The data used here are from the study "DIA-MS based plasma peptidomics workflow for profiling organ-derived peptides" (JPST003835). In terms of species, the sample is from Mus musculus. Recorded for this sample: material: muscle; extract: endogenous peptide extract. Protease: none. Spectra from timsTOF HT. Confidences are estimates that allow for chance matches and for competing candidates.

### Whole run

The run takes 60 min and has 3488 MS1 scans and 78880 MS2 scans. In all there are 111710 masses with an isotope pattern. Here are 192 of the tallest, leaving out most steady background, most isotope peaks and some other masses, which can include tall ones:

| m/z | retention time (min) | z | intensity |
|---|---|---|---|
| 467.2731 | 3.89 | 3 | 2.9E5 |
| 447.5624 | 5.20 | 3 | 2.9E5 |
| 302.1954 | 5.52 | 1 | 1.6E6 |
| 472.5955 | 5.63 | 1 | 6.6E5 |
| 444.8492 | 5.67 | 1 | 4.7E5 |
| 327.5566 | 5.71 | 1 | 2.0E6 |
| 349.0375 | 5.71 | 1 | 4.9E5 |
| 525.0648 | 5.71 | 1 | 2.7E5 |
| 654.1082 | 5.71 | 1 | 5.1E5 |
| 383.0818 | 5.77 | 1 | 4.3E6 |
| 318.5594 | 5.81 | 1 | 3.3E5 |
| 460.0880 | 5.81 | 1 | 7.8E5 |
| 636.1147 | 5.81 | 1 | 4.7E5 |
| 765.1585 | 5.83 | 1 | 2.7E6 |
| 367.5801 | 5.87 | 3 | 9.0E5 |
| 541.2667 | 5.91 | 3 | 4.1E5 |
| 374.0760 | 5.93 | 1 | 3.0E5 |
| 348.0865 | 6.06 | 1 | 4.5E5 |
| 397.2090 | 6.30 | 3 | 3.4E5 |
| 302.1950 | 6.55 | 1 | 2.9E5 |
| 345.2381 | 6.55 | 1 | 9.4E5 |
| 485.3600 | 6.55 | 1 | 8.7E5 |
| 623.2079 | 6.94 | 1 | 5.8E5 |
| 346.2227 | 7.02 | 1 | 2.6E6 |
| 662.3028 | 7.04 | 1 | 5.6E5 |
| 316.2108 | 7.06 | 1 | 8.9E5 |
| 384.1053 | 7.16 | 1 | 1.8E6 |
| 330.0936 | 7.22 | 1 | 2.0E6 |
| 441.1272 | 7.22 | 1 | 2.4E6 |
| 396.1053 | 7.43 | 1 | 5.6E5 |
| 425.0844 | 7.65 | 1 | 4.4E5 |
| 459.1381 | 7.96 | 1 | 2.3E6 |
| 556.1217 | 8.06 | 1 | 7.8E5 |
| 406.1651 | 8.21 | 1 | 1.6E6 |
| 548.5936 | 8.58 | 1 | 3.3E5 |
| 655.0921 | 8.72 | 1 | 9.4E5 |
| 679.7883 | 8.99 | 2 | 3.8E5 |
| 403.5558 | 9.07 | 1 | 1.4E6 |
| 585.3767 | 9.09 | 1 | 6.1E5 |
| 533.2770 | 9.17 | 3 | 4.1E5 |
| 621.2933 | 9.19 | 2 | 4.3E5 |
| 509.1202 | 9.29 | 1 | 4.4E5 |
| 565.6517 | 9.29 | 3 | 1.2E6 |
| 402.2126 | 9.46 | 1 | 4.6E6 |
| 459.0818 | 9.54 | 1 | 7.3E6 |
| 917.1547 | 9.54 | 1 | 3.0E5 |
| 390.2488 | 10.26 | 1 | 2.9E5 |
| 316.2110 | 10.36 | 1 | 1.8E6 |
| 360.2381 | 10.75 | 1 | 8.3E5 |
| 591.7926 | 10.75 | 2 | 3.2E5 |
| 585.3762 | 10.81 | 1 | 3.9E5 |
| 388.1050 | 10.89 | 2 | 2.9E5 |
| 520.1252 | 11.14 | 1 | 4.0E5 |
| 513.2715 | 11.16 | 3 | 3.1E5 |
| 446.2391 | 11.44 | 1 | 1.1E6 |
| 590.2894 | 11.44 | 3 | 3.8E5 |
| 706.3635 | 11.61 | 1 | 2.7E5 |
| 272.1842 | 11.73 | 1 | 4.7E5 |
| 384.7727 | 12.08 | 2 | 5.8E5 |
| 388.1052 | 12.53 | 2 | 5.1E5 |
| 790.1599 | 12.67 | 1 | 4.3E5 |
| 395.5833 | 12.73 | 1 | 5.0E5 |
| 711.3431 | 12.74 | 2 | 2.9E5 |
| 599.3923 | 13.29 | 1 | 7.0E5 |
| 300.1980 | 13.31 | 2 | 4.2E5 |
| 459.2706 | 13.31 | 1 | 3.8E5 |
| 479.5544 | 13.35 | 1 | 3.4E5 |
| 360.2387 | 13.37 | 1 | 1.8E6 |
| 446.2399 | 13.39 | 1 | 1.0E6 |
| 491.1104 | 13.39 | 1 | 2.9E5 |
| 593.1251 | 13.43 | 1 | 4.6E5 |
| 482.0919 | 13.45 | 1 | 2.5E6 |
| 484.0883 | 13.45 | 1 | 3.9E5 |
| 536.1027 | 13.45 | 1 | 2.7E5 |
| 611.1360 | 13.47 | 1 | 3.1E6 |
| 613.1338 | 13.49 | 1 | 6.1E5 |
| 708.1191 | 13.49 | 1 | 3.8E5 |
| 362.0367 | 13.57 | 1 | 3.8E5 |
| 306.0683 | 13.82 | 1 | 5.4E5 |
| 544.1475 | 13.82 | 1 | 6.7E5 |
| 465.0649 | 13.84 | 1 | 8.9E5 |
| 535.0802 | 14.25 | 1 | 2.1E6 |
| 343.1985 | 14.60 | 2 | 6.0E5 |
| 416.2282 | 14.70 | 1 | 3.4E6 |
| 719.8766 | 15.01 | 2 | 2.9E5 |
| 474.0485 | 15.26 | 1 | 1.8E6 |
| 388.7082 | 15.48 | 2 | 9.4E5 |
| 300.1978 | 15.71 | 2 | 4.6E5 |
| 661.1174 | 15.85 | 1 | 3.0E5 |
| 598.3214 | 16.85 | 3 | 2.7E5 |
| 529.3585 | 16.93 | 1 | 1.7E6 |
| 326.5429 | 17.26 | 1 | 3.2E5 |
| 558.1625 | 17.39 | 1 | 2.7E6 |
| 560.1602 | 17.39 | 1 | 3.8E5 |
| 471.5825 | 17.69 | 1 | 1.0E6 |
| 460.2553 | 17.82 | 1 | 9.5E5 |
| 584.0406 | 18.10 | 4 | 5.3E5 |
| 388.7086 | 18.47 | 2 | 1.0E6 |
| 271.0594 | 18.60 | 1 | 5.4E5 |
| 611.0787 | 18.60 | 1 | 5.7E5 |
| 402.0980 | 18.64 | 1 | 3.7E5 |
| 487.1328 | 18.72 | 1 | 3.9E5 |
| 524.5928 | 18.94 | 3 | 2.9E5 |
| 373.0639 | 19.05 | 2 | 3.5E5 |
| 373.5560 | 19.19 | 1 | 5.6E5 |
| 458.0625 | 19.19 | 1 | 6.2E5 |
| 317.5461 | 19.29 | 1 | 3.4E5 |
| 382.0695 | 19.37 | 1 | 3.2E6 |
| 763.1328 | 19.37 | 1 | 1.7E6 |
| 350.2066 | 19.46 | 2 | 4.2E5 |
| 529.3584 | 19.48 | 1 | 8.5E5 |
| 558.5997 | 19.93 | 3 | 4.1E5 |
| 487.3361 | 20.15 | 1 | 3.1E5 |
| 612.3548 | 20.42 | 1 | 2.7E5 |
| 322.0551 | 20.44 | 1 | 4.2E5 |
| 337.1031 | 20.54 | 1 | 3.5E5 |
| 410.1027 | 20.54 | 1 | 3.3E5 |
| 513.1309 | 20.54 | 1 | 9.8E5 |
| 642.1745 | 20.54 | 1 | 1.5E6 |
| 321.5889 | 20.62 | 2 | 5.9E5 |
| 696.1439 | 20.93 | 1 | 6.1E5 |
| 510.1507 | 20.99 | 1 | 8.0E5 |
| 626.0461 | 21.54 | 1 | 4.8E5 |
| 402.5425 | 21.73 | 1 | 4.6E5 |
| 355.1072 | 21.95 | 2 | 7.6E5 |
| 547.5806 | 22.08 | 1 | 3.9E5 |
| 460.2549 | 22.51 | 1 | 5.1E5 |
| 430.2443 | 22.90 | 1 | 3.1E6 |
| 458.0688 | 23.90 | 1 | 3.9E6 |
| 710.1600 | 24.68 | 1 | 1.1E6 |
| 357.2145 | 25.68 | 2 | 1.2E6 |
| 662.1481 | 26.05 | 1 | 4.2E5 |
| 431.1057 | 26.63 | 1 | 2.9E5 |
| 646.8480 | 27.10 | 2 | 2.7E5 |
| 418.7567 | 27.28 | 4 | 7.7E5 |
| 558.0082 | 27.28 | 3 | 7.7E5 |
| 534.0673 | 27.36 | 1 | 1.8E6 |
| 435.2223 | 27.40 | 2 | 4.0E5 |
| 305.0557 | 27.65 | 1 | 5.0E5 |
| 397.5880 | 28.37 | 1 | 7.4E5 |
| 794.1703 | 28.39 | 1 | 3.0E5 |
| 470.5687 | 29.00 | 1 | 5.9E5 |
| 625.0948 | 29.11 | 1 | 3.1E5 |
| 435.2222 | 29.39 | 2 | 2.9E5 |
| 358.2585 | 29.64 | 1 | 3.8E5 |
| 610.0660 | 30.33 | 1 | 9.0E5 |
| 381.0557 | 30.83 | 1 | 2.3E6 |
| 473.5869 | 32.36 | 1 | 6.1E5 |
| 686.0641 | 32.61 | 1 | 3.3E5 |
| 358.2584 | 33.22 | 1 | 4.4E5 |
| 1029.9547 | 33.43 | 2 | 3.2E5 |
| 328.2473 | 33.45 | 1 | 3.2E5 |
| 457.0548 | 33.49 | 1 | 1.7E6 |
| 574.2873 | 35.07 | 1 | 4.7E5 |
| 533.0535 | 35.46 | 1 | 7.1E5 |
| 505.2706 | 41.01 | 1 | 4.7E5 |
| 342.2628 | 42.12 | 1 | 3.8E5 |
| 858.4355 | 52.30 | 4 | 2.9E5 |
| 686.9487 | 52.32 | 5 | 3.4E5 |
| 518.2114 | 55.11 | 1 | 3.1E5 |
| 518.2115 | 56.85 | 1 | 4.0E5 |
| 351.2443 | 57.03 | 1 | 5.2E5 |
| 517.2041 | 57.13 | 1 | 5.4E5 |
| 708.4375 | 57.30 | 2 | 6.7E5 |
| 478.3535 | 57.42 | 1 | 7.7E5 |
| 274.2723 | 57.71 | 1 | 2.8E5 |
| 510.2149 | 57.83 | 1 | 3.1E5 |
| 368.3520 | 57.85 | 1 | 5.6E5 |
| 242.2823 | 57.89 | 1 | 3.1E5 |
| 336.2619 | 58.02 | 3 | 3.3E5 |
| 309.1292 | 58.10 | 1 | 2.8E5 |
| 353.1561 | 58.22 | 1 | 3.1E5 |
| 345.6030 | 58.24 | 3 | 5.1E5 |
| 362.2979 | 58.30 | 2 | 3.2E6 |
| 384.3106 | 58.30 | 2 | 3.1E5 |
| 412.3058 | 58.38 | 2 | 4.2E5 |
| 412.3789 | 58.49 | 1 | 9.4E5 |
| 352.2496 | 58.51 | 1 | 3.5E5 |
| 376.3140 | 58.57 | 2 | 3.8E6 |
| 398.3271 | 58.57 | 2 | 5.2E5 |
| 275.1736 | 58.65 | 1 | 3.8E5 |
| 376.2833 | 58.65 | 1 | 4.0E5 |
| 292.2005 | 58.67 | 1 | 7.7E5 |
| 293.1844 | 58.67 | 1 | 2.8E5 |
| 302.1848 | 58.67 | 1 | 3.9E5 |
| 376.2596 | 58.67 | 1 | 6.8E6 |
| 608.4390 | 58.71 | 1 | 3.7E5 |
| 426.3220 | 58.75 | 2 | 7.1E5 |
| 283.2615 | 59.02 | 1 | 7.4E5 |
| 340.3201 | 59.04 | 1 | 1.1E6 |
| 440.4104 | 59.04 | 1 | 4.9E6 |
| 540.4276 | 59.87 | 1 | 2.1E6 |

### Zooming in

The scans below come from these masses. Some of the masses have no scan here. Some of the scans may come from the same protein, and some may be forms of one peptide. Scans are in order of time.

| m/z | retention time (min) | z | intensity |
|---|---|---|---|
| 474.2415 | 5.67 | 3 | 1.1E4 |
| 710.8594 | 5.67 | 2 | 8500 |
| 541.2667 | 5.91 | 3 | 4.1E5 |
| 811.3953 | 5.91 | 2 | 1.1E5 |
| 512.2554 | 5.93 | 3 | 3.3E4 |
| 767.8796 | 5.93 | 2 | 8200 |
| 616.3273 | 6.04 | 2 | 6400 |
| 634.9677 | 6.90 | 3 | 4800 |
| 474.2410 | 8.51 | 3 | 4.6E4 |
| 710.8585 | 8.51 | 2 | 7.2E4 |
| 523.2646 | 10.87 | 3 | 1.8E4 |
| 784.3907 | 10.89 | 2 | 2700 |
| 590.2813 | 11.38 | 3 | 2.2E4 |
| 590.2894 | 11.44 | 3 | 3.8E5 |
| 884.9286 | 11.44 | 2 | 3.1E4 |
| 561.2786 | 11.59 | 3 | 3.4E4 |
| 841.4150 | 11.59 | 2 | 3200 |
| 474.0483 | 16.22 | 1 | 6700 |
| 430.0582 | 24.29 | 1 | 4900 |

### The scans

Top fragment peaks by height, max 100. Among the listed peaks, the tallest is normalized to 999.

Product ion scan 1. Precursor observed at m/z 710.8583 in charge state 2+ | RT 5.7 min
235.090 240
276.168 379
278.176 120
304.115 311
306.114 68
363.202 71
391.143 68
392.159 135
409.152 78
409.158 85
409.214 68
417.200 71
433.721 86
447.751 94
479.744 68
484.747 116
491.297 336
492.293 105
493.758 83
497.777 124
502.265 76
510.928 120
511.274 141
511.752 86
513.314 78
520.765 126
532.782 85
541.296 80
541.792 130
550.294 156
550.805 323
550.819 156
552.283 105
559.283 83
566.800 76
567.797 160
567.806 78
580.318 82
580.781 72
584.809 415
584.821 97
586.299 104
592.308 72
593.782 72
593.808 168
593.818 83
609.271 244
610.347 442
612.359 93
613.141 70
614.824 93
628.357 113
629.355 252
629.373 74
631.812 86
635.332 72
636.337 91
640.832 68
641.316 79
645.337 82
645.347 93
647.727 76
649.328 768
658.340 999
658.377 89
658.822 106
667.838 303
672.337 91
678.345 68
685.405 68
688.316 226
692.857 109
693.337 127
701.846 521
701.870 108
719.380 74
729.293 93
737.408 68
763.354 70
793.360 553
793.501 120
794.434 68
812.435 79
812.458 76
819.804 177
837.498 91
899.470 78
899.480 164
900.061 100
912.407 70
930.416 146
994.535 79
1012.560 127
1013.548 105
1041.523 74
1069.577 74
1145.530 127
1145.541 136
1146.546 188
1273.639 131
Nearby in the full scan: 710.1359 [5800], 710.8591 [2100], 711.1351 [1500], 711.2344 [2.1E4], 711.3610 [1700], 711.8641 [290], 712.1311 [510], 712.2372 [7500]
Peak assignments: 235.090: y2 +ES, 409.158: y4 +SS, 609.271: y6 +SI, 793.360: y8 +PS, 930.416: y9 +H, 1145.541: y11 +SK, 1273.639: y12 +K, 276.168: b2 +FK, 363.202: b3 +S, 491.297: b4 +K, 628.357: b5 +H, 812.435: b7 +PS, 899.470: b8 +S, 1012.560: b9 +I, 550.294: b10(2+) +S, 593.818: b11(2+) +S, 658.340: b12(2+) +E, 304.115: y3-H2O, 391.143: y4-H2O, 912.407: y9-H2O, 610.347: b5-H2O, 794.434: b7-H2O, 994.535: b9-H2O, 497.777: b9-H2O(2+), 541.296: b10-H2O(2+), 541.792: b10-NH3(2+), 584.809: b11-H2O(2+), 649.328: b12-H2O(2+), 701.846: p-H2O(2+), 417.200: int(ISSE), 1146.546: y11 13C
Assignment: FKSKHPSSISSES
Est. probability: 99%
From: Seminal vesicle secretory protein 5 (Svs5, P30933)

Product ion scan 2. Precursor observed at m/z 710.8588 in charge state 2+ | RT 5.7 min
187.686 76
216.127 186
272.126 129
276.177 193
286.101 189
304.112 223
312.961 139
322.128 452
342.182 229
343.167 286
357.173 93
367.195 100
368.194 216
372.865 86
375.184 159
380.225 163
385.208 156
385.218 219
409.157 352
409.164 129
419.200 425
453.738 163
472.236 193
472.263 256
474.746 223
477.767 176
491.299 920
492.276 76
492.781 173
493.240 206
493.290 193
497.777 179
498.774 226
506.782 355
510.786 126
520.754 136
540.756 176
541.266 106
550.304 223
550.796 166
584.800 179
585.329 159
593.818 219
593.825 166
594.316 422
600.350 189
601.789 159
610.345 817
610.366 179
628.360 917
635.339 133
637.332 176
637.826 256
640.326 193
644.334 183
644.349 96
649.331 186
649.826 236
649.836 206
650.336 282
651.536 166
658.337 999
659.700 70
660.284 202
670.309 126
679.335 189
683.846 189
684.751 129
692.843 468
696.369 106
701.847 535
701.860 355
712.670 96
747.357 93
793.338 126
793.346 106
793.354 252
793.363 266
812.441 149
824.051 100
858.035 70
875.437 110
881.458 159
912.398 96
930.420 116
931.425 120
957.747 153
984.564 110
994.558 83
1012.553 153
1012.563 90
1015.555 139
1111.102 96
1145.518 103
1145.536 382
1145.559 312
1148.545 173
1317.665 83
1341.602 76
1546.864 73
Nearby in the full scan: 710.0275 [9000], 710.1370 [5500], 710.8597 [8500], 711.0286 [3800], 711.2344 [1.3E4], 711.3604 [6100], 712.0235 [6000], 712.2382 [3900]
The same precursor as scan 1 and at about the same time. Recurring here: scan 1's b9, b10(2+), b11(2+), b12(2+), y4, y8, y9 and y11.
Peak assignments: 322.128: y3 +SES, 409.157: y4 +S, 793.354: y8, 930.420: y9 +H, 1145.536: y11 +SK, 637.332: y12(2+) +K, 491.299: b4, 628.360: b5 +H, 812.441: b7 +PS, 1012.553: b9 +SI, 506.782: b9(2+), 550.304: b10(2+) +S, 593.818: b11(2+) +S, 658.337: b12(2+) +E, 304.112: y3-H2O, 912.398: y9-H2O, 520.754: y10-H2O(2+), 610.345: b5-H2O, 881.458: b8-H2O, 994.558: b9-H2O, 497.777: b9-H2O(2+), 584.800: b11-H2O(2+), 649.331: b12-H2O(2+), 649.826: b12-NH3(2+), 984.564: a9, 701.847: p-H2O(2+), 272.126: int(PSS), 385.208: int(PSSI), 649.836: b12-H2O(2+) 13C, 650.336: b12-H2O(2+) 13C2, 931.425: y9 13C
Assignment: FKSKHPSSISSES
Est. probability: 99%
From: Seminal vesicle secretory protein 5 (Svs5, P30933)

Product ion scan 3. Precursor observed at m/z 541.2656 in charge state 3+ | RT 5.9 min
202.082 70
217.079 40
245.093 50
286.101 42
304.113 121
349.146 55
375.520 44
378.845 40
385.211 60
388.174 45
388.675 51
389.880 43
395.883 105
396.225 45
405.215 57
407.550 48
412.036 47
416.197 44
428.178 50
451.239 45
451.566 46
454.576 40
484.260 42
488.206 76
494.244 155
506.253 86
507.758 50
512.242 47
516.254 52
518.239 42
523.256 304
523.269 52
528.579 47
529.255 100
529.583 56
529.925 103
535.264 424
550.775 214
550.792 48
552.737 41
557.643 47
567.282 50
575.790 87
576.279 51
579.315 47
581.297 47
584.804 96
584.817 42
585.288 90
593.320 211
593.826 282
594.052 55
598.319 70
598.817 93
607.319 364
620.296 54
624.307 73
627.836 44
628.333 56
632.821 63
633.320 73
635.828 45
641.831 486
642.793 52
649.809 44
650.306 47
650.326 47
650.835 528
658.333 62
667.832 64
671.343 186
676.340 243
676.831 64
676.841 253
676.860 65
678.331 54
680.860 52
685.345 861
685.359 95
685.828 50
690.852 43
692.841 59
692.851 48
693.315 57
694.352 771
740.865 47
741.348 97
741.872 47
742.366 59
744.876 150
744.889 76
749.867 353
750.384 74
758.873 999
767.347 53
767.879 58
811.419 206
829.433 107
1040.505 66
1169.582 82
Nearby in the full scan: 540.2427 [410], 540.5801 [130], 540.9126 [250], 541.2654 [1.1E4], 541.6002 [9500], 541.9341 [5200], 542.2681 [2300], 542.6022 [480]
Compared with scan 2, this peptide measures about 201.07 Da heavier. Shifted by that mass, divided by the ion's charge: scan 2's b5 to 829.433 (b7 here), b9(2+) to 607.319 (b11(2+) here), b10(2+) to 650.835 (b12(2+) here), b11(2+) to 694.352 (b13(2+) here), b12(2+) to 758.873 (b14(2+) here).
Peak assignments: 767.879: y14(2+), 202.082: b2 +SN, 349.146: b3 +F, 829.433: b7, 550.775: b10(2+) +PSS, 607.319: b11(2+) +I, 650.835: b12(2+) +S, 694.352: b13(2+) +S, 758.873: b14(2+) +E, 217.079: y2-H2O, 304.113: y3-H2O, 1040.505: y10-H2O, 811.419: b7-H2O, 598.319: b11-H2O(2+), 641.831: b12-H2O(2+), 685.345: b13-H2O(2+), 749.867: b14-H2O(2+), 535.264: p-H2O(3+), 385.211: int(PSSI), 598.817: b11-H2O(2+) 13C
Assignment: SNFKSKHPSSISSES
Est. probability: 99%
From: Seminal vesicle secretory protein 5 (Svs5, P30933)

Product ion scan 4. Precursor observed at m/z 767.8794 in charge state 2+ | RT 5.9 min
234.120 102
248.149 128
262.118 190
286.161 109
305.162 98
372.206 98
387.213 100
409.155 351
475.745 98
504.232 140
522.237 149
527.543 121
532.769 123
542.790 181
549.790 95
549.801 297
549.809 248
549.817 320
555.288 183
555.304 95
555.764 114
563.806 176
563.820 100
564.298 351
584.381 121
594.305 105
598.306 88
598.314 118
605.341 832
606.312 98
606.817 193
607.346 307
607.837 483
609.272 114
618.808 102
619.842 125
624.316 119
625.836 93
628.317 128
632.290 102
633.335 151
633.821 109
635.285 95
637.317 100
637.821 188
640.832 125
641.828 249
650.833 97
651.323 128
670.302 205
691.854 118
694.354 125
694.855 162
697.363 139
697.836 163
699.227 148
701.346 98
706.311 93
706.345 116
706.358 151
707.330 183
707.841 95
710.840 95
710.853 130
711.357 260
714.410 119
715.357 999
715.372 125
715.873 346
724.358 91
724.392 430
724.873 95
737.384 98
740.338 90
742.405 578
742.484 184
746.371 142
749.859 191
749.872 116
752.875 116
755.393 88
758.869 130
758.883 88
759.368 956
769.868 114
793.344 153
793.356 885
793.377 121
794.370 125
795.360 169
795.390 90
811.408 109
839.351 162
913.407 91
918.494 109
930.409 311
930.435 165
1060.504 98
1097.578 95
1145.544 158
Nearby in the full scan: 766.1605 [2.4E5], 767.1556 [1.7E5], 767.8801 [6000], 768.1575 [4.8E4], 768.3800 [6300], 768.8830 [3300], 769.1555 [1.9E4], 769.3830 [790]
Compared with scan 3, this peptide measures about 87.03 Da lighter. Shifted by that mass, divided by the ion's charge: that scan's b3 to 262.118 (b2 here), b7 to 742.405 (b6 here), b11(2+) to 563.806 (b10(2+) here), b13(2+) to 650.833 (b12(2+) here), b14(2+) to 715.357 (b13(2+) here).
Peak assignments: 409.155: y4, 522.237: y5 +I, 609.272: y6 +S, 793.356: y8 +PS, 930.409: y9 +H, 1145.544: y11 +SK, 637.317: y12(2+) +K, 710.853: y13(2+) +F, 262.118: b2 +NF, 605.341: b5 +KSK, 742.405: b6 +H, 563.806: b10(2+), 650.833: b12(2+) +SS, 715.357: b13(2+) +E, 504.232: y5-H2O, 628.317: y12-H2O(2+), 372.206: b3-H2O, 724.392: b6-H2O, 555.288: b10-NH3(2+), 598.314: b11-H2O(2+), 641.828: b12-H2O(2+), 706.358: b13-H2O(2+), 234.120: a2, 758.869: p-H2O(2+), 759.368: p-NH3(2+)
Assignment: NFKSKHPSSISSES
Est. probability: 99%
From: Seminal vesicle secretory protein 5 (Svs5, P30933)

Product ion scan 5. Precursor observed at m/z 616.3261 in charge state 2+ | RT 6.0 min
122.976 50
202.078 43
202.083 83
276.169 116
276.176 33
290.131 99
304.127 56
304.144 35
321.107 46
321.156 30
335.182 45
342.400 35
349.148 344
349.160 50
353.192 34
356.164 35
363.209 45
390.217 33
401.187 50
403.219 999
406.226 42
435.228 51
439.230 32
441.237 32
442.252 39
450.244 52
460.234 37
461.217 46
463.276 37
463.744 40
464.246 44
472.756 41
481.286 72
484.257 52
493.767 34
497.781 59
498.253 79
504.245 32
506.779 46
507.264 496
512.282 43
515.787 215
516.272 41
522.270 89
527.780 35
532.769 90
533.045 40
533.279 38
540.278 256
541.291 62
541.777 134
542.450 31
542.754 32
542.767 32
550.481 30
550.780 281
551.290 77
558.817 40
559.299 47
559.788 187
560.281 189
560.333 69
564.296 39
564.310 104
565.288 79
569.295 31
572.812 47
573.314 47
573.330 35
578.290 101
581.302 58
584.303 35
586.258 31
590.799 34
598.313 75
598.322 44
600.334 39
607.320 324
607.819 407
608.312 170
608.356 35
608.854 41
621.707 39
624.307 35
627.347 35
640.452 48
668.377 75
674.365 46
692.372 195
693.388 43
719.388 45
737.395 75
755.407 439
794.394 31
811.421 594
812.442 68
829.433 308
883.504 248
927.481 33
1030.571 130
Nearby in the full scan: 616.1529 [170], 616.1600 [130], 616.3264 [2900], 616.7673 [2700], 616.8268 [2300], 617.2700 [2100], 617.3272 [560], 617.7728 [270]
Against scan 3, this peptide measures about 390.14 Da lighter. The peaks in common include that scan's b2, b3, b7 and b10(2+). Shifted by that mass, divided by the ion's charge: scan 3's y14(2+) to 572.812 (y10(2+) here).
Peak assignments: 403.219: y4, 540.278: y5 +H, 668.377: y6 +K, 755.407: y7 +S, 883.504: y8 +K, 442.252: y8(2+), 1030.571: y9 +F, 515.787: y9(2+), 572.812: y10(2+) +N, 202.083: b2 +SN, 349.148: b3 +F, 692.372: b6 +KSK, 829.433: b7 +H, 463.744: b8(2+) +P, 507.264: b9(2+) +S, 550.780: b10(2+) +S, 522.270: y5-H2O, 737.395: y7-H2O, 506.779: y9-H2O(2+), 564.296: y10-NH3(2+), 674.365: b6-H2O, 811.421: b7-H2O, 498.253: b9-H2O(2+), 541.777: b10-H2O(2+), 321.156: a3, 607.320: p-H2O(2+), 607.819: p-NH3(2+), 276.169: int(FK), 335.182: int(SKH-H2O), 353.192: int(SKH), 390.217: int(NFK), 450.244: int(SKHP), 481.286: int(KSKH), 464.246: b8(2+) 13C, 573.314: y10(2+) 13C
Assignment: SNFKSKHPSSI
Est. probability: 99%
From: Seminal vesicle secretory protein 5 (Svs5, P30933)

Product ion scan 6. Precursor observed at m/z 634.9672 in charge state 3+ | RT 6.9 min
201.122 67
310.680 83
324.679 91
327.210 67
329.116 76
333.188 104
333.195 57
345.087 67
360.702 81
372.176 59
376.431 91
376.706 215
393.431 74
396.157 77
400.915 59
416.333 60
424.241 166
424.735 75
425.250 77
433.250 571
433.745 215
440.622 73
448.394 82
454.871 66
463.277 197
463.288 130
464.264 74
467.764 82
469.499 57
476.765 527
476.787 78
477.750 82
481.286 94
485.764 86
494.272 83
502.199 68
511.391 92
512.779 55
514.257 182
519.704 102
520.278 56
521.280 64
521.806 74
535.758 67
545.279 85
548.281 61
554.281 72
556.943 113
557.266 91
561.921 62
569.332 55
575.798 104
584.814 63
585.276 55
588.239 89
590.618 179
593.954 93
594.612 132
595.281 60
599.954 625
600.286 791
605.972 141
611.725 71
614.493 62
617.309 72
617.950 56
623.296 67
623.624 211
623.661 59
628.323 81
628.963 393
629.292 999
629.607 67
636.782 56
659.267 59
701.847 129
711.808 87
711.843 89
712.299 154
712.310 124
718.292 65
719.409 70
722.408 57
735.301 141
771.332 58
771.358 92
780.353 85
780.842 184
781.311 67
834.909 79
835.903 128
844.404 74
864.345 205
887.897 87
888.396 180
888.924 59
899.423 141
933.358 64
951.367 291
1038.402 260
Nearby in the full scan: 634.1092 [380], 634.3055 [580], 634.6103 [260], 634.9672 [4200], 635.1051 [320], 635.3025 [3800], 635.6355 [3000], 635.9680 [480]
Peak assignments: 735.301: y6, 864.345: y7 +E, 951.367: y8 +S, 1038.402: y9 +S, 519.704: y9(2+), 711.808: y13(2+), 887.897: y16(2+) +SKH, 481.286: b4, 333.188: b6(2+) +PS, 376.706: b7(2+) +S, 433.250: b8(2+) +I, 476.765: b9(2+) +S, 520.278: b10(2+) +S, 628.323: b12(2+) +ES, 701.847: b13(2+) +F, 834.909: b15(2+) +HE, 899.423: b16(2+) +E, 933.358: y8-H2O, 771.332: y14-H2O(2+), 463.277: b4-H2O, 464.264: b4-NH3, 324.679: b6-NH3(2+), 424.241: b8-H2O(2+), 424.735: b8-NH3(2+), 467.764: b9-H2O(2+), 575.798: b11-H2O(2+), 628.963: p-H2O(3+), 629.292: p-NH3(3+), 201.122: int(SI), 712.310: y13(2+) 13C, 888.396: y16(2+) 13C
Assignment: KSKHPSSISSESFHEES
Est. probability: 99%
From: Seminal vesicle secretory protein 5 (Svs5, P30933)

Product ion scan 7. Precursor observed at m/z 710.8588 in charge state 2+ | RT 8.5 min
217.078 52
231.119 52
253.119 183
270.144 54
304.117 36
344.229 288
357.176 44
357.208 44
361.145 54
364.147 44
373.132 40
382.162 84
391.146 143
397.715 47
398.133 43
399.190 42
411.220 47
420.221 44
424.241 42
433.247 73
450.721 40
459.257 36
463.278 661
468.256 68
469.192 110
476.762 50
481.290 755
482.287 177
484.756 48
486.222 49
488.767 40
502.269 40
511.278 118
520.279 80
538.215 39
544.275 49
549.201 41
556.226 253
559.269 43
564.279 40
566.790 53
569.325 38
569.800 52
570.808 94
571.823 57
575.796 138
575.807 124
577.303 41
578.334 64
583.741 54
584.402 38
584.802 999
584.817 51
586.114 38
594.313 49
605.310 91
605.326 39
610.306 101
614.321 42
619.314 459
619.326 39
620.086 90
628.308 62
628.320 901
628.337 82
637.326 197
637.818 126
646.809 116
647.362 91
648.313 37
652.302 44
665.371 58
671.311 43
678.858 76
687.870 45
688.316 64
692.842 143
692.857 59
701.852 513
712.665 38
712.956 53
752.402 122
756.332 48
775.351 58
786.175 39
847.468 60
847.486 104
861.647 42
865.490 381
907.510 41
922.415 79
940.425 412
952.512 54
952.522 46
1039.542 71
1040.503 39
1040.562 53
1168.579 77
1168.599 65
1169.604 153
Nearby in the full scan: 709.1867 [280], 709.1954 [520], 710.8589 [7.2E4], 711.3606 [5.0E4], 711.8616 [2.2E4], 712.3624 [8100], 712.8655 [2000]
Compared with scan 6, this peptide measures about 482.18 Da lighter. Recurring here: scan 6's b4, b8(2+), b9(2+), b10(2+) and b12(2+). Moved by the same mass, divided by the ion's charge: that scan's y6 to 253.119 (y2 here), y7 to 382.162 (y3 here), y8 to 469.192 (y4 here), y9 to 556.226 (y5 here), y16(2+) to 646.809 (y12(2+) here).
Peak assignments: 253.119: y2 +SF, 382.162: y3 +E, 469.192: y4 +S, 556.226: y5 +S, 756.332: y7 +SI, 940.425: y9 +PS, 646.809: y12(2+) +SKH, 344.229: b3 +KSK, 481.290: b4 +H, 578.334: b5 +P, 665.371: b6 +S, 752.402: b7 +S, 865.490: b8 +I, 433.247: b8(2+), 952.522: b9 +S, 476.762: b9(2+), 1039.542: b10 +S, 520.279: b10(2+), 1168.599: b11 +E, 584.802: b11(2+), 628.320: b12(2+) +S, 364.147: y3-H2O, 538.215: y5-H2O, 922.415: y9-H2O, 463.278: b4-H2O, 647.362: b6-H2O, 847.486: b8-H2O, 424.241: b8-H2O(2+), 468.256: b9-NH3(2+), 511.278: b10-H2O(2+), 575.796: b11-H2O(2+), 619.314: b12-H2O(2+), 701.852: p-H2O(2+), 391.146: int(SSES), 559.269: int(PSSISS)
Assignment: KSKHPSSISSESF
Est. probability: 99%
From: Seminal vesicle secretory protein 5 (Svs5, P30933)

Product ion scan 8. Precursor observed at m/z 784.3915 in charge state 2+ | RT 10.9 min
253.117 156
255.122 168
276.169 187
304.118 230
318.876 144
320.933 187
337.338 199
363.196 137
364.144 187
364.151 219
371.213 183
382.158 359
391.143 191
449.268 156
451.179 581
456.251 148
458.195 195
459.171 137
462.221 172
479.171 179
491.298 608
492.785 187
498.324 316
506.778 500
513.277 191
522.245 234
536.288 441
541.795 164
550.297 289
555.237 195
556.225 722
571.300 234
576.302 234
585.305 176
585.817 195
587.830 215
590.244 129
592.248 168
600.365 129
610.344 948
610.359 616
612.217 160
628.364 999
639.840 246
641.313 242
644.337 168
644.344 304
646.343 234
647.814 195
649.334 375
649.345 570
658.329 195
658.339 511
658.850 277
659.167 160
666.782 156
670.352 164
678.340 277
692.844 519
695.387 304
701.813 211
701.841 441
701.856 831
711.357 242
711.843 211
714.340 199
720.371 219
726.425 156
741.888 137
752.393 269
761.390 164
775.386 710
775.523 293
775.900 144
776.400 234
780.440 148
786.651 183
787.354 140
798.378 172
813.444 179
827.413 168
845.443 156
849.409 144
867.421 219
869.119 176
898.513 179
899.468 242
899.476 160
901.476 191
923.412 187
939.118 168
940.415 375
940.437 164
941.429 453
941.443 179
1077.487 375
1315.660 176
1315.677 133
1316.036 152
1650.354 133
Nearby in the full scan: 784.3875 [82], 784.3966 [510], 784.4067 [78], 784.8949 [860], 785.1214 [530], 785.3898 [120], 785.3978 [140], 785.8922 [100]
Compared with scan 2, the neutral mass is about 147.07 Da heavier. Shared peaks include scan 2's b4, b5, b9(2+), b10(2+) and b12(2+). Moved by the same mass: that scan's y4 to 556.225 (y5 here), y8 to 940.415 (y9 here), y9 to 1077.487 (y10 here).
Peak assignments: 253.117: y2 +SF, 382.158: y3 +E, 556.225: y5 +SS, 940.415: y9, 1077.487: y10 +H, 276.169: b2 +FK, 363.196: b3 +S, 491.298: b4 +K, 628.364: b5 +H, 899.476: b8 +PSS, 506.778: b9(2+) +I, 550.297: b10(2+) +S, 1315.660: b12 +SE, 658.339: b12(2+), 701.856: b13(2+) +S, 364.151: y3-H2O, 451.179: y4-H2O, 610.344: b5-H2O, 541.795: b10-NH3(2+), 585.305: b11-NH3(2+), 649.334: b12-H2O(2+), 692.844: b13-H2O(2+), 600.365: a5, 775.386: p-H2O(2+), 391.143: int(SSES)
Assignment: FKSKHPSSISSESF
Est. probability: 99%
From: Seminal vesicle secretory protein 5 (Svs5, P30933)

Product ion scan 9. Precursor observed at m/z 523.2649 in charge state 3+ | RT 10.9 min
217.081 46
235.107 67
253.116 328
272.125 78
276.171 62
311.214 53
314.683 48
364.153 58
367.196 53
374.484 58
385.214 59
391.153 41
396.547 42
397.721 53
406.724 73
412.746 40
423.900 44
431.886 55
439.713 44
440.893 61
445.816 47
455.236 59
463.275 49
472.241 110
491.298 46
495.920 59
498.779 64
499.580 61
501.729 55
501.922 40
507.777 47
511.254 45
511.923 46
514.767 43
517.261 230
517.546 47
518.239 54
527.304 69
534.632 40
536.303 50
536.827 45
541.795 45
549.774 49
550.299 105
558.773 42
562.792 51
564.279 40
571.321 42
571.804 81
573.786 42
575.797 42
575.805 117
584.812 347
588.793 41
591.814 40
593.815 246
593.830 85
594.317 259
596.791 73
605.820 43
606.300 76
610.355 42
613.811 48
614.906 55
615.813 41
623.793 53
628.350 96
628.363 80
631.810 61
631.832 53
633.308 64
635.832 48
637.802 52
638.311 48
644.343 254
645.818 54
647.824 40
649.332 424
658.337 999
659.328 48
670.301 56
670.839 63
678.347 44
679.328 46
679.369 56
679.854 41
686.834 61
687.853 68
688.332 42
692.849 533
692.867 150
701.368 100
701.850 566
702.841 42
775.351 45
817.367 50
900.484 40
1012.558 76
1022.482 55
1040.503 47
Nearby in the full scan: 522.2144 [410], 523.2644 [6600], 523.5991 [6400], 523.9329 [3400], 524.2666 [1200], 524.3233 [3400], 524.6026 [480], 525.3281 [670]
The same neutral mass as scan 8, at another charge and at about the same time. The peaks in common include scan 8's b2, b4, b5, b10(2+), b12(2+), b13(2+) and y2.
Peak assignments: 253.116: y2 +SF, 276.171: b2 +FK, 491.298: b4 +SK, 628.363: b5 +H, 314.683: b5(2+), 406.724: b7(2+) +PS, 1012.558: b9 +SI, 550.299: b10(2+) +S, 593.815: b11(2+) +S, 658.337: b12(2+) +E, 701.850: b13(2+) +S, 235.107: y2-H2O, 364.153: y3-H2O, 637.802: y12-H2O(2+), 397.721: b7-H2O(2+), 584.812: b11-H2O(2+), 649.332: b12-H2O(2+), 692.849: b13-H2O(2+), 517.261: p-H2O(3+), 217.081: int(SE), 272.125: int(PSS), 472.241: int(PSSIS), 594.317: b11(2+) 13C
Assignment: FKSKHPSSISSESF
Est. probability: 99%
From: Seminal vesicle secretory protein 5 (Svs5, P30933)

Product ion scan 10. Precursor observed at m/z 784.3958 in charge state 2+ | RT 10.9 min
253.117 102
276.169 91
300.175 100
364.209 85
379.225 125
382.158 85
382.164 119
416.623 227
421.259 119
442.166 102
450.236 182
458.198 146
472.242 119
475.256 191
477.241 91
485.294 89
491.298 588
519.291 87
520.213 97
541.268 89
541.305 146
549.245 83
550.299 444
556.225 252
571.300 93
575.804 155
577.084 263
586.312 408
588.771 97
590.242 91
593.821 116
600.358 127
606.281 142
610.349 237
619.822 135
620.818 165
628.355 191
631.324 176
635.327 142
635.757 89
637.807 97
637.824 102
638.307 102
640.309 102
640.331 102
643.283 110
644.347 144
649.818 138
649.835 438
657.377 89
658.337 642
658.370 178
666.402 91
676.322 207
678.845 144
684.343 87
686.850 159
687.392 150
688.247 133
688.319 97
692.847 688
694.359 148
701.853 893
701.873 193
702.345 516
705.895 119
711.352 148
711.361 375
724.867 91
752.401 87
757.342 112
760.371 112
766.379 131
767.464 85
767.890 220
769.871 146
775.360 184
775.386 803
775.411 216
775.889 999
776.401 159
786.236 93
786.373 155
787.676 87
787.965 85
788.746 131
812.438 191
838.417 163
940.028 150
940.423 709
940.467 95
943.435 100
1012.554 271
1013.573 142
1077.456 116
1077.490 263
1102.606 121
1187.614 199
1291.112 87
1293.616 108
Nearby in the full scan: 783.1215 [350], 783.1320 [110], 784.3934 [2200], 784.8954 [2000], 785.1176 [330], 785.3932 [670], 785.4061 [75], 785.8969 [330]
The same neutral mass as scan 9, at another charge and at about the same time. Shared peaks include scan 9's b4, b5, b9, b10(2+), b11(2+), b12(2+), b13(2+) and y2.
Peak assignments: 253.117: y2 +SF, 382.164: y3 +E, 556.225: y5 +SS, 940.423: y9, 1077.490: y10 +H, 276.169: b2 +FK, 491.298: b4 +SK, 628.355: b5 +H, 812.438: b7 +PS, 450.236: b8(2+) +S, 1012.554: b9 +I, 550.299: b10(2+) +S, 593.821: b11(2+) +S, 658.337: b12(2+) +E, 701.853: b13(2+) +S, 637.807: y12-H2O(2+), 638.307: y12-NH3(2+), 702.345: y13-NH3(2+), 610.349: b5-H2O, 649.818: b12-NH3(2+), 692.847: b13-H2O(2+), 600.358: a5, 775.386: p-H2O(2+), 775.889: p-NH3(2+), 472.242: int(PSSIS)
Assignment: FKSKHPSSISSESF
Est. probability: 99%
From: Seminal vesicle secretory protein 5 (Svs5, P30933)

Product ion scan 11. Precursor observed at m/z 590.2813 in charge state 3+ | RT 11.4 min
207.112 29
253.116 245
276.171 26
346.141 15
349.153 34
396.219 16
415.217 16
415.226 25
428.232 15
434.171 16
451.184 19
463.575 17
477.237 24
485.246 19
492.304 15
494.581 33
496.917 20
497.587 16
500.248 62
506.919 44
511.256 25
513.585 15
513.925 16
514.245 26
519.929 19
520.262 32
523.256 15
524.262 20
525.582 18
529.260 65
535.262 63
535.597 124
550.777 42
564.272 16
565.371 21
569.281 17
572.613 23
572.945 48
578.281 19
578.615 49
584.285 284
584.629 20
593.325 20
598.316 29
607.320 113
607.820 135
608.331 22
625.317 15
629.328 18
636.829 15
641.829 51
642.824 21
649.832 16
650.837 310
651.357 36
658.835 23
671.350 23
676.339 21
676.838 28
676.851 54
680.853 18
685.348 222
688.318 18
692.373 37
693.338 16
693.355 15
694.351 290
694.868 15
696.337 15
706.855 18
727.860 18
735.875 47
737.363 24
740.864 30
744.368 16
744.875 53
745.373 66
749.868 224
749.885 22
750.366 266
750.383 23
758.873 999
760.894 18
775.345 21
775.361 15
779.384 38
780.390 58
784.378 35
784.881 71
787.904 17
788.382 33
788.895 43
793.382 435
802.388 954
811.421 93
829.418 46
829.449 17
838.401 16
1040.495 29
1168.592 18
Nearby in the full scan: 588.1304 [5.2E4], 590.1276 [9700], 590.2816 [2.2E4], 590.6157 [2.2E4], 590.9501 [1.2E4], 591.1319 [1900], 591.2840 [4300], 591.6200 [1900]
Against scan 3, this peptide measures about 147.05 Da heavier. Shared peaks include scan 3's b3, b7, b10(2+), b11(2+), b12(2+), b13(2+) and b14(2+).
Peak assignments: 253.116: y2 +SF, 784.378: y14(2+), 349.153: b3 +SNF, 477.237: b4 +K, 564.272: b5 +S, 692.373: b6 +K, 829.418: b7 +H, 415.217: b7(2+), 550.777: b10(2+) +PSS, 607.320: b11(2+) +I, 650.837: b12(2+) +S, 694.351: b13(2+) +S, 758.873: b14(2+) +E, 802.388: b15(2+) +S, 451.184: y4-H2O, 811.421: b7-H2O, 598.316: b11-H2O(2+), 641.829: b12-H2O(2+), 685.348: b13-H2O(2+), 749.868: b14-H2O(2+), 750.366: b14-NH3(2+), 793.382: b15-H2O(2+), 584.285: p-H2O(3+), 276.171: int(FK), 607.820: b11(2+) 13C
Assignment: SNFKSKHPSSISSESF
Est. probability: 90%
From: Seminal vesicle secretory protein 5 (Svs5, P30933)

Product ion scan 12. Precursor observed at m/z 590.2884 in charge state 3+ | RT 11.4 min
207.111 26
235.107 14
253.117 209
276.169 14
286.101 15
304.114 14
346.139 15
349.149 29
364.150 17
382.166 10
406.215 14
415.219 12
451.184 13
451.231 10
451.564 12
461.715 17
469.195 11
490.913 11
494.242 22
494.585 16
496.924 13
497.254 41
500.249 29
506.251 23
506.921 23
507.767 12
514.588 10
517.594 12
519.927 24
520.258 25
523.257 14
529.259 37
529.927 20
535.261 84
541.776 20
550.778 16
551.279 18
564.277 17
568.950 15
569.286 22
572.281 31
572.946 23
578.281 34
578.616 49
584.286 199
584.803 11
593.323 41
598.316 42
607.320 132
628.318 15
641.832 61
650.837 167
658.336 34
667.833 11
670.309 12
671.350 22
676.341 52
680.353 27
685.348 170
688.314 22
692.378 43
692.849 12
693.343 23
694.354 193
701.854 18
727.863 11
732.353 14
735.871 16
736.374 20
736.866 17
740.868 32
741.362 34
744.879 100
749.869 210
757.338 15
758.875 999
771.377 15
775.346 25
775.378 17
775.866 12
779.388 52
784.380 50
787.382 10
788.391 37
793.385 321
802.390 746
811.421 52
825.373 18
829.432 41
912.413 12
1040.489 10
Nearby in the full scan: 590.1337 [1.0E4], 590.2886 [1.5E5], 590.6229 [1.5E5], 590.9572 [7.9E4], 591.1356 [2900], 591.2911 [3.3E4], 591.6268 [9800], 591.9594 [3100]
Same precursor as scan 11 and at about the same time. The peaks in common include scan 11's b7(2+), b10(2+), b11(2+), b12(2+), b13(2+), b14(2+), b15(2+) and y2.
Peak assignments: 253.117: y2 +SF, 382.166: y3 +E, 469.195: y4 +S, 349.149: b3 +SNF, 564.277: b5 +KS, 692.378: b6 +K, 829.432: b7 +H, 415.219: b7(2+), 550.778: b10(2+) +PSS, 607.320: b11(2+) +I, 650.837: b12(2+) +S, 694.354: b13(2+) +S, 758.875: b14(2+) +E, 802.390: b15(2+) +S, 235.107: y2-H2O, 364.150: y3-H2O, 451.184: y4-H2O, 825.373: y8-H2O, 701.854: y13-H2O(2+), 775.378: y14-H2O(2+), 811.421: b7-H2O, 406.215: b7-H2O(2+), 541.776: b10-H2O(2+), 598.316: b11-H2O(2+), 641.832: b12-H2O(2+), 685.348: b13-H2O(2+), 749.869: b14-H2O(2+), 793.385: b15-H2O(2+), 584.286: p-H2O(3+), 276.169: int(FK), 286.101: int(SSE-H2O), 304.114: int(SSE), 551.279: b10(2+) 13C
Assignment: SNFKSKHPSSISSESF
Est. probability: 99%
From: Seminal vesicle secretory protein 5 (Svs5, P30933)

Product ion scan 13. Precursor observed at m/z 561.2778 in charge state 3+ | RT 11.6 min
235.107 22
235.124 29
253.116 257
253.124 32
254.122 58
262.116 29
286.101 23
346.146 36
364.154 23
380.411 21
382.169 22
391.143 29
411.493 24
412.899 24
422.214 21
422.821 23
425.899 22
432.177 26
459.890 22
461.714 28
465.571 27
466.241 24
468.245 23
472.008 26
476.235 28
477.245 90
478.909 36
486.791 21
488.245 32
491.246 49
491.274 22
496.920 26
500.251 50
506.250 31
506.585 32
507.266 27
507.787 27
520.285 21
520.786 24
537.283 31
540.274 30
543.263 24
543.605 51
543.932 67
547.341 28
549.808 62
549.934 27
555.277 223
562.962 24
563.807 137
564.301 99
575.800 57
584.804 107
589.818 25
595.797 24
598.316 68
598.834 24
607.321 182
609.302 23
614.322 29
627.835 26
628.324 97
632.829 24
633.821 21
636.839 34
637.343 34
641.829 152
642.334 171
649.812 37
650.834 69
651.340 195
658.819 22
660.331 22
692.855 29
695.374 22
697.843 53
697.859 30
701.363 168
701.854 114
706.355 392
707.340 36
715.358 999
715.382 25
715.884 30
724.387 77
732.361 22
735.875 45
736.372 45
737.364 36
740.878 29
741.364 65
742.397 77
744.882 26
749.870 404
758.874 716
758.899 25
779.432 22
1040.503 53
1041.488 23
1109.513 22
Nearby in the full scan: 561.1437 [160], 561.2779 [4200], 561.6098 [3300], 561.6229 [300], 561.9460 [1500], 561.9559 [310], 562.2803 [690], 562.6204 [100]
Compared with scan 11, the neutral mass is about 87.01 Da lighter. Recurring here: scan 11's y2. Shifted by that mass, divided by the ion's charge: that scan's b7 to 742.397 (b6 here), b10(2+) to 507.266 (b9(2+) here), b11(2+) to 563.807 (b10(2+) here), b12(2+) to 607.321 (b11(2+) here), b13(2+) to 650.834 (b12(2+) here).
Peak assignments: 253.116: y2 +SF, 262.116: b2 +NF, 477.245: b4 +KS, 742.397: b6 +KH, 507.266: b9(2+) +PSS, 563.807: b10(2+) +I, 607.321: b11(2+) +S, 650.834: b12(2+) +S, 715.358: b13(2+) +E, 758.874: b14(2+) +S, 235.107: y2-H2O, 364.154: y3-H2O, 701.854: y13-H2O(2+), 724.387: b6-H2O, 598.316: b11-H2O(2+), 641.829: b12-H2O(2+), 642.334: b12-NH3(2+), 706.355: b13-H2O(2+), 749.870: b14-H2O(2+), 555.277: p-H2O(3+), 391.143: int(SSES)
Assignment: NFKSKHPSSISSESF
Est. probability: 99%
From: Seminal vesicle secretory protein 5 (Svs5, P30933)

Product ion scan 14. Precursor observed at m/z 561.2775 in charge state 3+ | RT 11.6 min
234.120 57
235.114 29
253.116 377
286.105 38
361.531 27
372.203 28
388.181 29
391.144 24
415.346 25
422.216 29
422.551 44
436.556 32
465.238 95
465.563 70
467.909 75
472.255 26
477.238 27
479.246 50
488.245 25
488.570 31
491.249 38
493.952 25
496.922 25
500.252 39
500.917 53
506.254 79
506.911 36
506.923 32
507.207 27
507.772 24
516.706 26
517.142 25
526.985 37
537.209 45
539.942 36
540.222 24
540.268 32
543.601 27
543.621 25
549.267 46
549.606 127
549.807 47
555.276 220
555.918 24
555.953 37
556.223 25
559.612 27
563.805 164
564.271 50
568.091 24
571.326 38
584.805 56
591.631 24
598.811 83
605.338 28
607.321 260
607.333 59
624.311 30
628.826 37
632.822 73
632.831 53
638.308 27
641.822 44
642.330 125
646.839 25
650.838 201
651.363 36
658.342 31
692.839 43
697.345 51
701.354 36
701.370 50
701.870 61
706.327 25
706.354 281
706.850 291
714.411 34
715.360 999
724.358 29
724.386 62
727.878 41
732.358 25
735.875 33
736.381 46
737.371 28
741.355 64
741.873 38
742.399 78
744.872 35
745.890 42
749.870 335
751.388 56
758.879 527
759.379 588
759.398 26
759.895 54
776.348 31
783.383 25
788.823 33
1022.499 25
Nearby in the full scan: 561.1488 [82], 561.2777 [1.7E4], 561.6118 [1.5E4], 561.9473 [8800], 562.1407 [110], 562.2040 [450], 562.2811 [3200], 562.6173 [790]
The same precursor as scan 13 and at about the same time. Recurring here: scan 13's b4, b6, b10(2+), b11(2+), b12(2+), b13(2+), b14(2+) and y2.
Peak assignments: 253.116: y2 +SF, 556.223: y5 +SSE, 477.238: b4, 605.338: b5 +K, 742.399: b6 +H, 563.805: b10(2+), 607.321: b11(2+) +S, 650.838: b12(2+) +S, 715.360: b13(2+) +E, 758.879: b14(2+) +S, 638.308: y12-NH3(2+), 372.203: b3-H2O, 724.386: b6-H2O, 598.811: b11-NH3(2+), 641.822: b12-H2O(2+), 642.330: b12-NH3(2+), 706.354: b13-H2O(2+), 706.850: b13-NH3(2+), 749.870: b14-H2O(2+), 234.120: a2, 555.276: p-H2O(3+), 391.144: int(SSES), 759.379: b14(2+) 13C
Assignment: NFKSKHPSSISSESF
Est. probability: 99%
From: Seminal vesicle secretory protein 5 (Svs5, P30933)

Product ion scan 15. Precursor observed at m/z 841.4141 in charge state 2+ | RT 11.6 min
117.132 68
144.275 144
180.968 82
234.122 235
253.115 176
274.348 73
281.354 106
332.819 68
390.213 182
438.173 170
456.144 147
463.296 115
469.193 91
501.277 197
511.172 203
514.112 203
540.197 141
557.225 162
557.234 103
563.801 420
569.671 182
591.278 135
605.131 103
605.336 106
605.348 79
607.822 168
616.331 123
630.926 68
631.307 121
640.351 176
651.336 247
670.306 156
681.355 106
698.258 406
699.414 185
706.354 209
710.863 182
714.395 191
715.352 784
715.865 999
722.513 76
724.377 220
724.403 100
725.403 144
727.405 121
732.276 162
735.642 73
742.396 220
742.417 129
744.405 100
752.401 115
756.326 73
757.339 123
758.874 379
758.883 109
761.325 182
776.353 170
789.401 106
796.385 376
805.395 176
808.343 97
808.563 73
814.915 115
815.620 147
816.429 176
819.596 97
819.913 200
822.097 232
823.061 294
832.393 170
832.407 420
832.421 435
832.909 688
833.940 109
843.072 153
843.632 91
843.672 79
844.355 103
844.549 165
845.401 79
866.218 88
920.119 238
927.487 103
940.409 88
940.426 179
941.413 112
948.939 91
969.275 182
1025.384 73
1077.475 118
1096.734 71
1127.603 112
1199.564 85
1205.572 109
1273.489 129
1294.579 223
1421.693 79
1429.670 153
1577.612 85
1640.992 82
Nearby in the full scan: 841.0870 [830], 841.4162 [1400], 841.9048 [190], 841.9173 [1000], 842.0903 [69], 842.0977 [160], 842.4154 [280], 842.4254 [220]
The same neutral mass as scan 13, at another charge and at about the same time. The peaks in common include scan 13's b6, b10(2+), b13(2+), b14(2+) and y2.
Peak assignments: 253.115: y2 +SF, 469.193: y4 +SE, 756.326: y7 +SIS, 940.426: y9 +PS, 1077.475: y10 +H, 1205.572: y11 +K, 710.863: y13(2+) +KS, 390.213: b3 +NFK, 605.336: b5 +SK, 742.396: b6 +H, 563.801: b10(2+), 715.352: b13(2+) +SSE, 758.874: b14(2+) +S, 724.377: b6-H2O, 706.354: b13-H2O(2+), 234.122: a2, 832.407: p-H2O(2+), 832.909: p-NH3(2+)
Assignment: NFKSKHPSSISSESF
Est. probability: 99%
From: Seminal vesicle secretory protein 5 (Svs5, P30933)

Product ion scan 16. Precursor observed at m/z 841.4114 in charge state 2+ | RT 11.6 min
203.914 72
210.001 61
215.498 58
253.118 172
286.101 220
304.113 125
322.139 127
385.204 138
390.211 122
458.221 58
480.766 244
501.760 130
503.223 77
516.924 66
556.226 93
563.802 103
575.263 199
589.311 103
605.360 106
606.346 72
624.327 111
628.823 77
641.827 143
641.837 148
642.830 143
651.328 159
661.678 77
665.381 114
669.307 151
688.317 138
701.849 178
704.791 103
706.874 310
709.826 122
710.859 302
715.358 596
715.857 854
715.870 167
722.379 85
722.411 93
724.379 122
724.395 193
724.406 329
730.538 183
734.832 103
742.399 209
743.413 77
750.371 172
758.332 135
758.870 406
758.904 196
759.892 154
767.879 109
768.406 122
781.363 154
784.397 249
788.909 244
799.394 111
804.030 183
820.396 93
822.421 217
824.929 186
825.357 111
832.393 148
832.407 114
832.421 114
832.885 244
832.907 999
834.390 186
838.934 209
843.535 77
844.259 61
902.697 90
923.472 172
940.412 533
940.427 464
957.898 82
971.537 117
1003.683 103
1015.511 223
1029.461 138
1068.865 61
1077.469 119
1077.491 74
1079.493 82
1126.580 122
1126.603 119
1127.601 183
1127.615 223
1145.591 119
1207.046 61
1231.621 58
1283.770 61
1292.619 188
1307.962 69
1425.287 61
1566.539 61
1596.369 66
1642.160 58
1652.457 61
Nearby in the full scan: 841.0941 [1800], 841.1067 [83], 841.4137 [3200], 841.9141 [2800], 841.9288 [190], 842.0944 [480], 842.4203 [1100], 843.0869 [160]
Same neutral mass as scan 14, in a different charge state and at about the same time. Shared peaks include scan 14's b6, b10(2+), b13(2+), b14(2+), y2 and y5.
Peak assignments: 253.118: y2 +SF, 556.226: y5 +SSE, 669.307: y6 +I, 940.427: y9 +PSS, 1077.491: y10 +H, 1292.619: y12 +SK, 710.859: y13(2+) +K, 784.397: y14(2+) +F, 390.211: b3 +NFK, 742.399: b6 +SKH, 1126.603: b10, 563.802: b10(2+), 715.358: b13(2+) +SSE, 758.870: b14(2+) +S, 825.357: y8-H2O, 701.849: y13-H2O(2+), 724.395: b6-H2O, 822.421: b7-NH3, 641.827: b12-H2O(2+), 750.371: b14-NH3(2+), 832.407: p-H2O(2+), 832.907: p-NH3(2+), 286.101: int(SSE-H2O), 304.113: int(SSE), 715.857: b13(2+) 13C
Assignment: NFKSKHPSSISSESF
Est. probability: 99%
From: Seminal vesicle secretory protein 5 (Svs5, P30933)

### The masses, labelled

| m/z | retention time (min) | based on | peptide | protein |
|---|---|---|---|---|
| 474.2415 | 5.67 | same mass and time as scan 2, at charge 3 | FKSKHPSSISSES | Svs5 |
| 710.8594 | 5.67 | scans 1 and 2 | FKSKHPSSISSES | Svs5 |
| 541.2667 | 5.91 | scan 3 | SNFKSKHPSSISSES | Svs5 |
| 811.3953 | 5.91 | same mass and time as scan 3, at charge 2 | SNFKSKHPSSISSES | Svs5 |
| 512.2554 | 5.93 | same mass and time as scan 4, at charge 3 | NFKSKHPSSISSES | Svs5 |
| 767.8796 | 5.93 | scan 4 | NFKSKHPSSISSES | Svs5 |
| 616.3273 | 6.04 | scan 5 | SNFKSKHPSSI | Svs5 |
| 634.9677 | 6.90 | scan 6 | KSKHPSSISSESFHEES | Svs5 |
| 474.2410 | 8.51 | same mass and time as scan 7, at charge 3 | KSKHPSSISSESF | Svs5 |
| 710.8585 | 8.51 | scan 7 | KSKHPSSISSESF | Svs5 |
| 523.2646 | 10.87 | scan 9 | FKSKHPSSISSESF | Svs5 |
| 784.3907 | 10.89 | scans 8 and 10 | FKSKHPSSISSESF | Svs5 |
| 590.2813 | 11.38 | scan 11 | SNFKSKHPSSISSESF | Svs5 |
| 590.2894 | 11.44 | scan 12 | SNFKSKHPSSISSESF | Svs5 |
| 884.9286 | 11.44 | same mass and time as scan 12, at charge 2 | SNFKSKHPSSISSESF | Svs5 |
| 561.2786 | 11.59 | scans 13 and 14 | NFKSKHPSSISSESF | Svs5 |
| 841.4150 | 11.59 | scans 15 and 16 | NFKSKHPSSISSESF | Svs5 |
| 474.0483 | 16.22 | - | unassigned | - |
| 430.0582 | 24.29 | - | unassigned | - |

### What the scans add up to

- Scans 1, 2, 3, 4, 5, 6, 7, 8, 9, 10, 11, 12, 13, 14, 15 and 16: 9 peptides of Seminal vesicle secretory protein 5 (Svs5, P30933). These scans cover residues 64-83 of its 122 residues.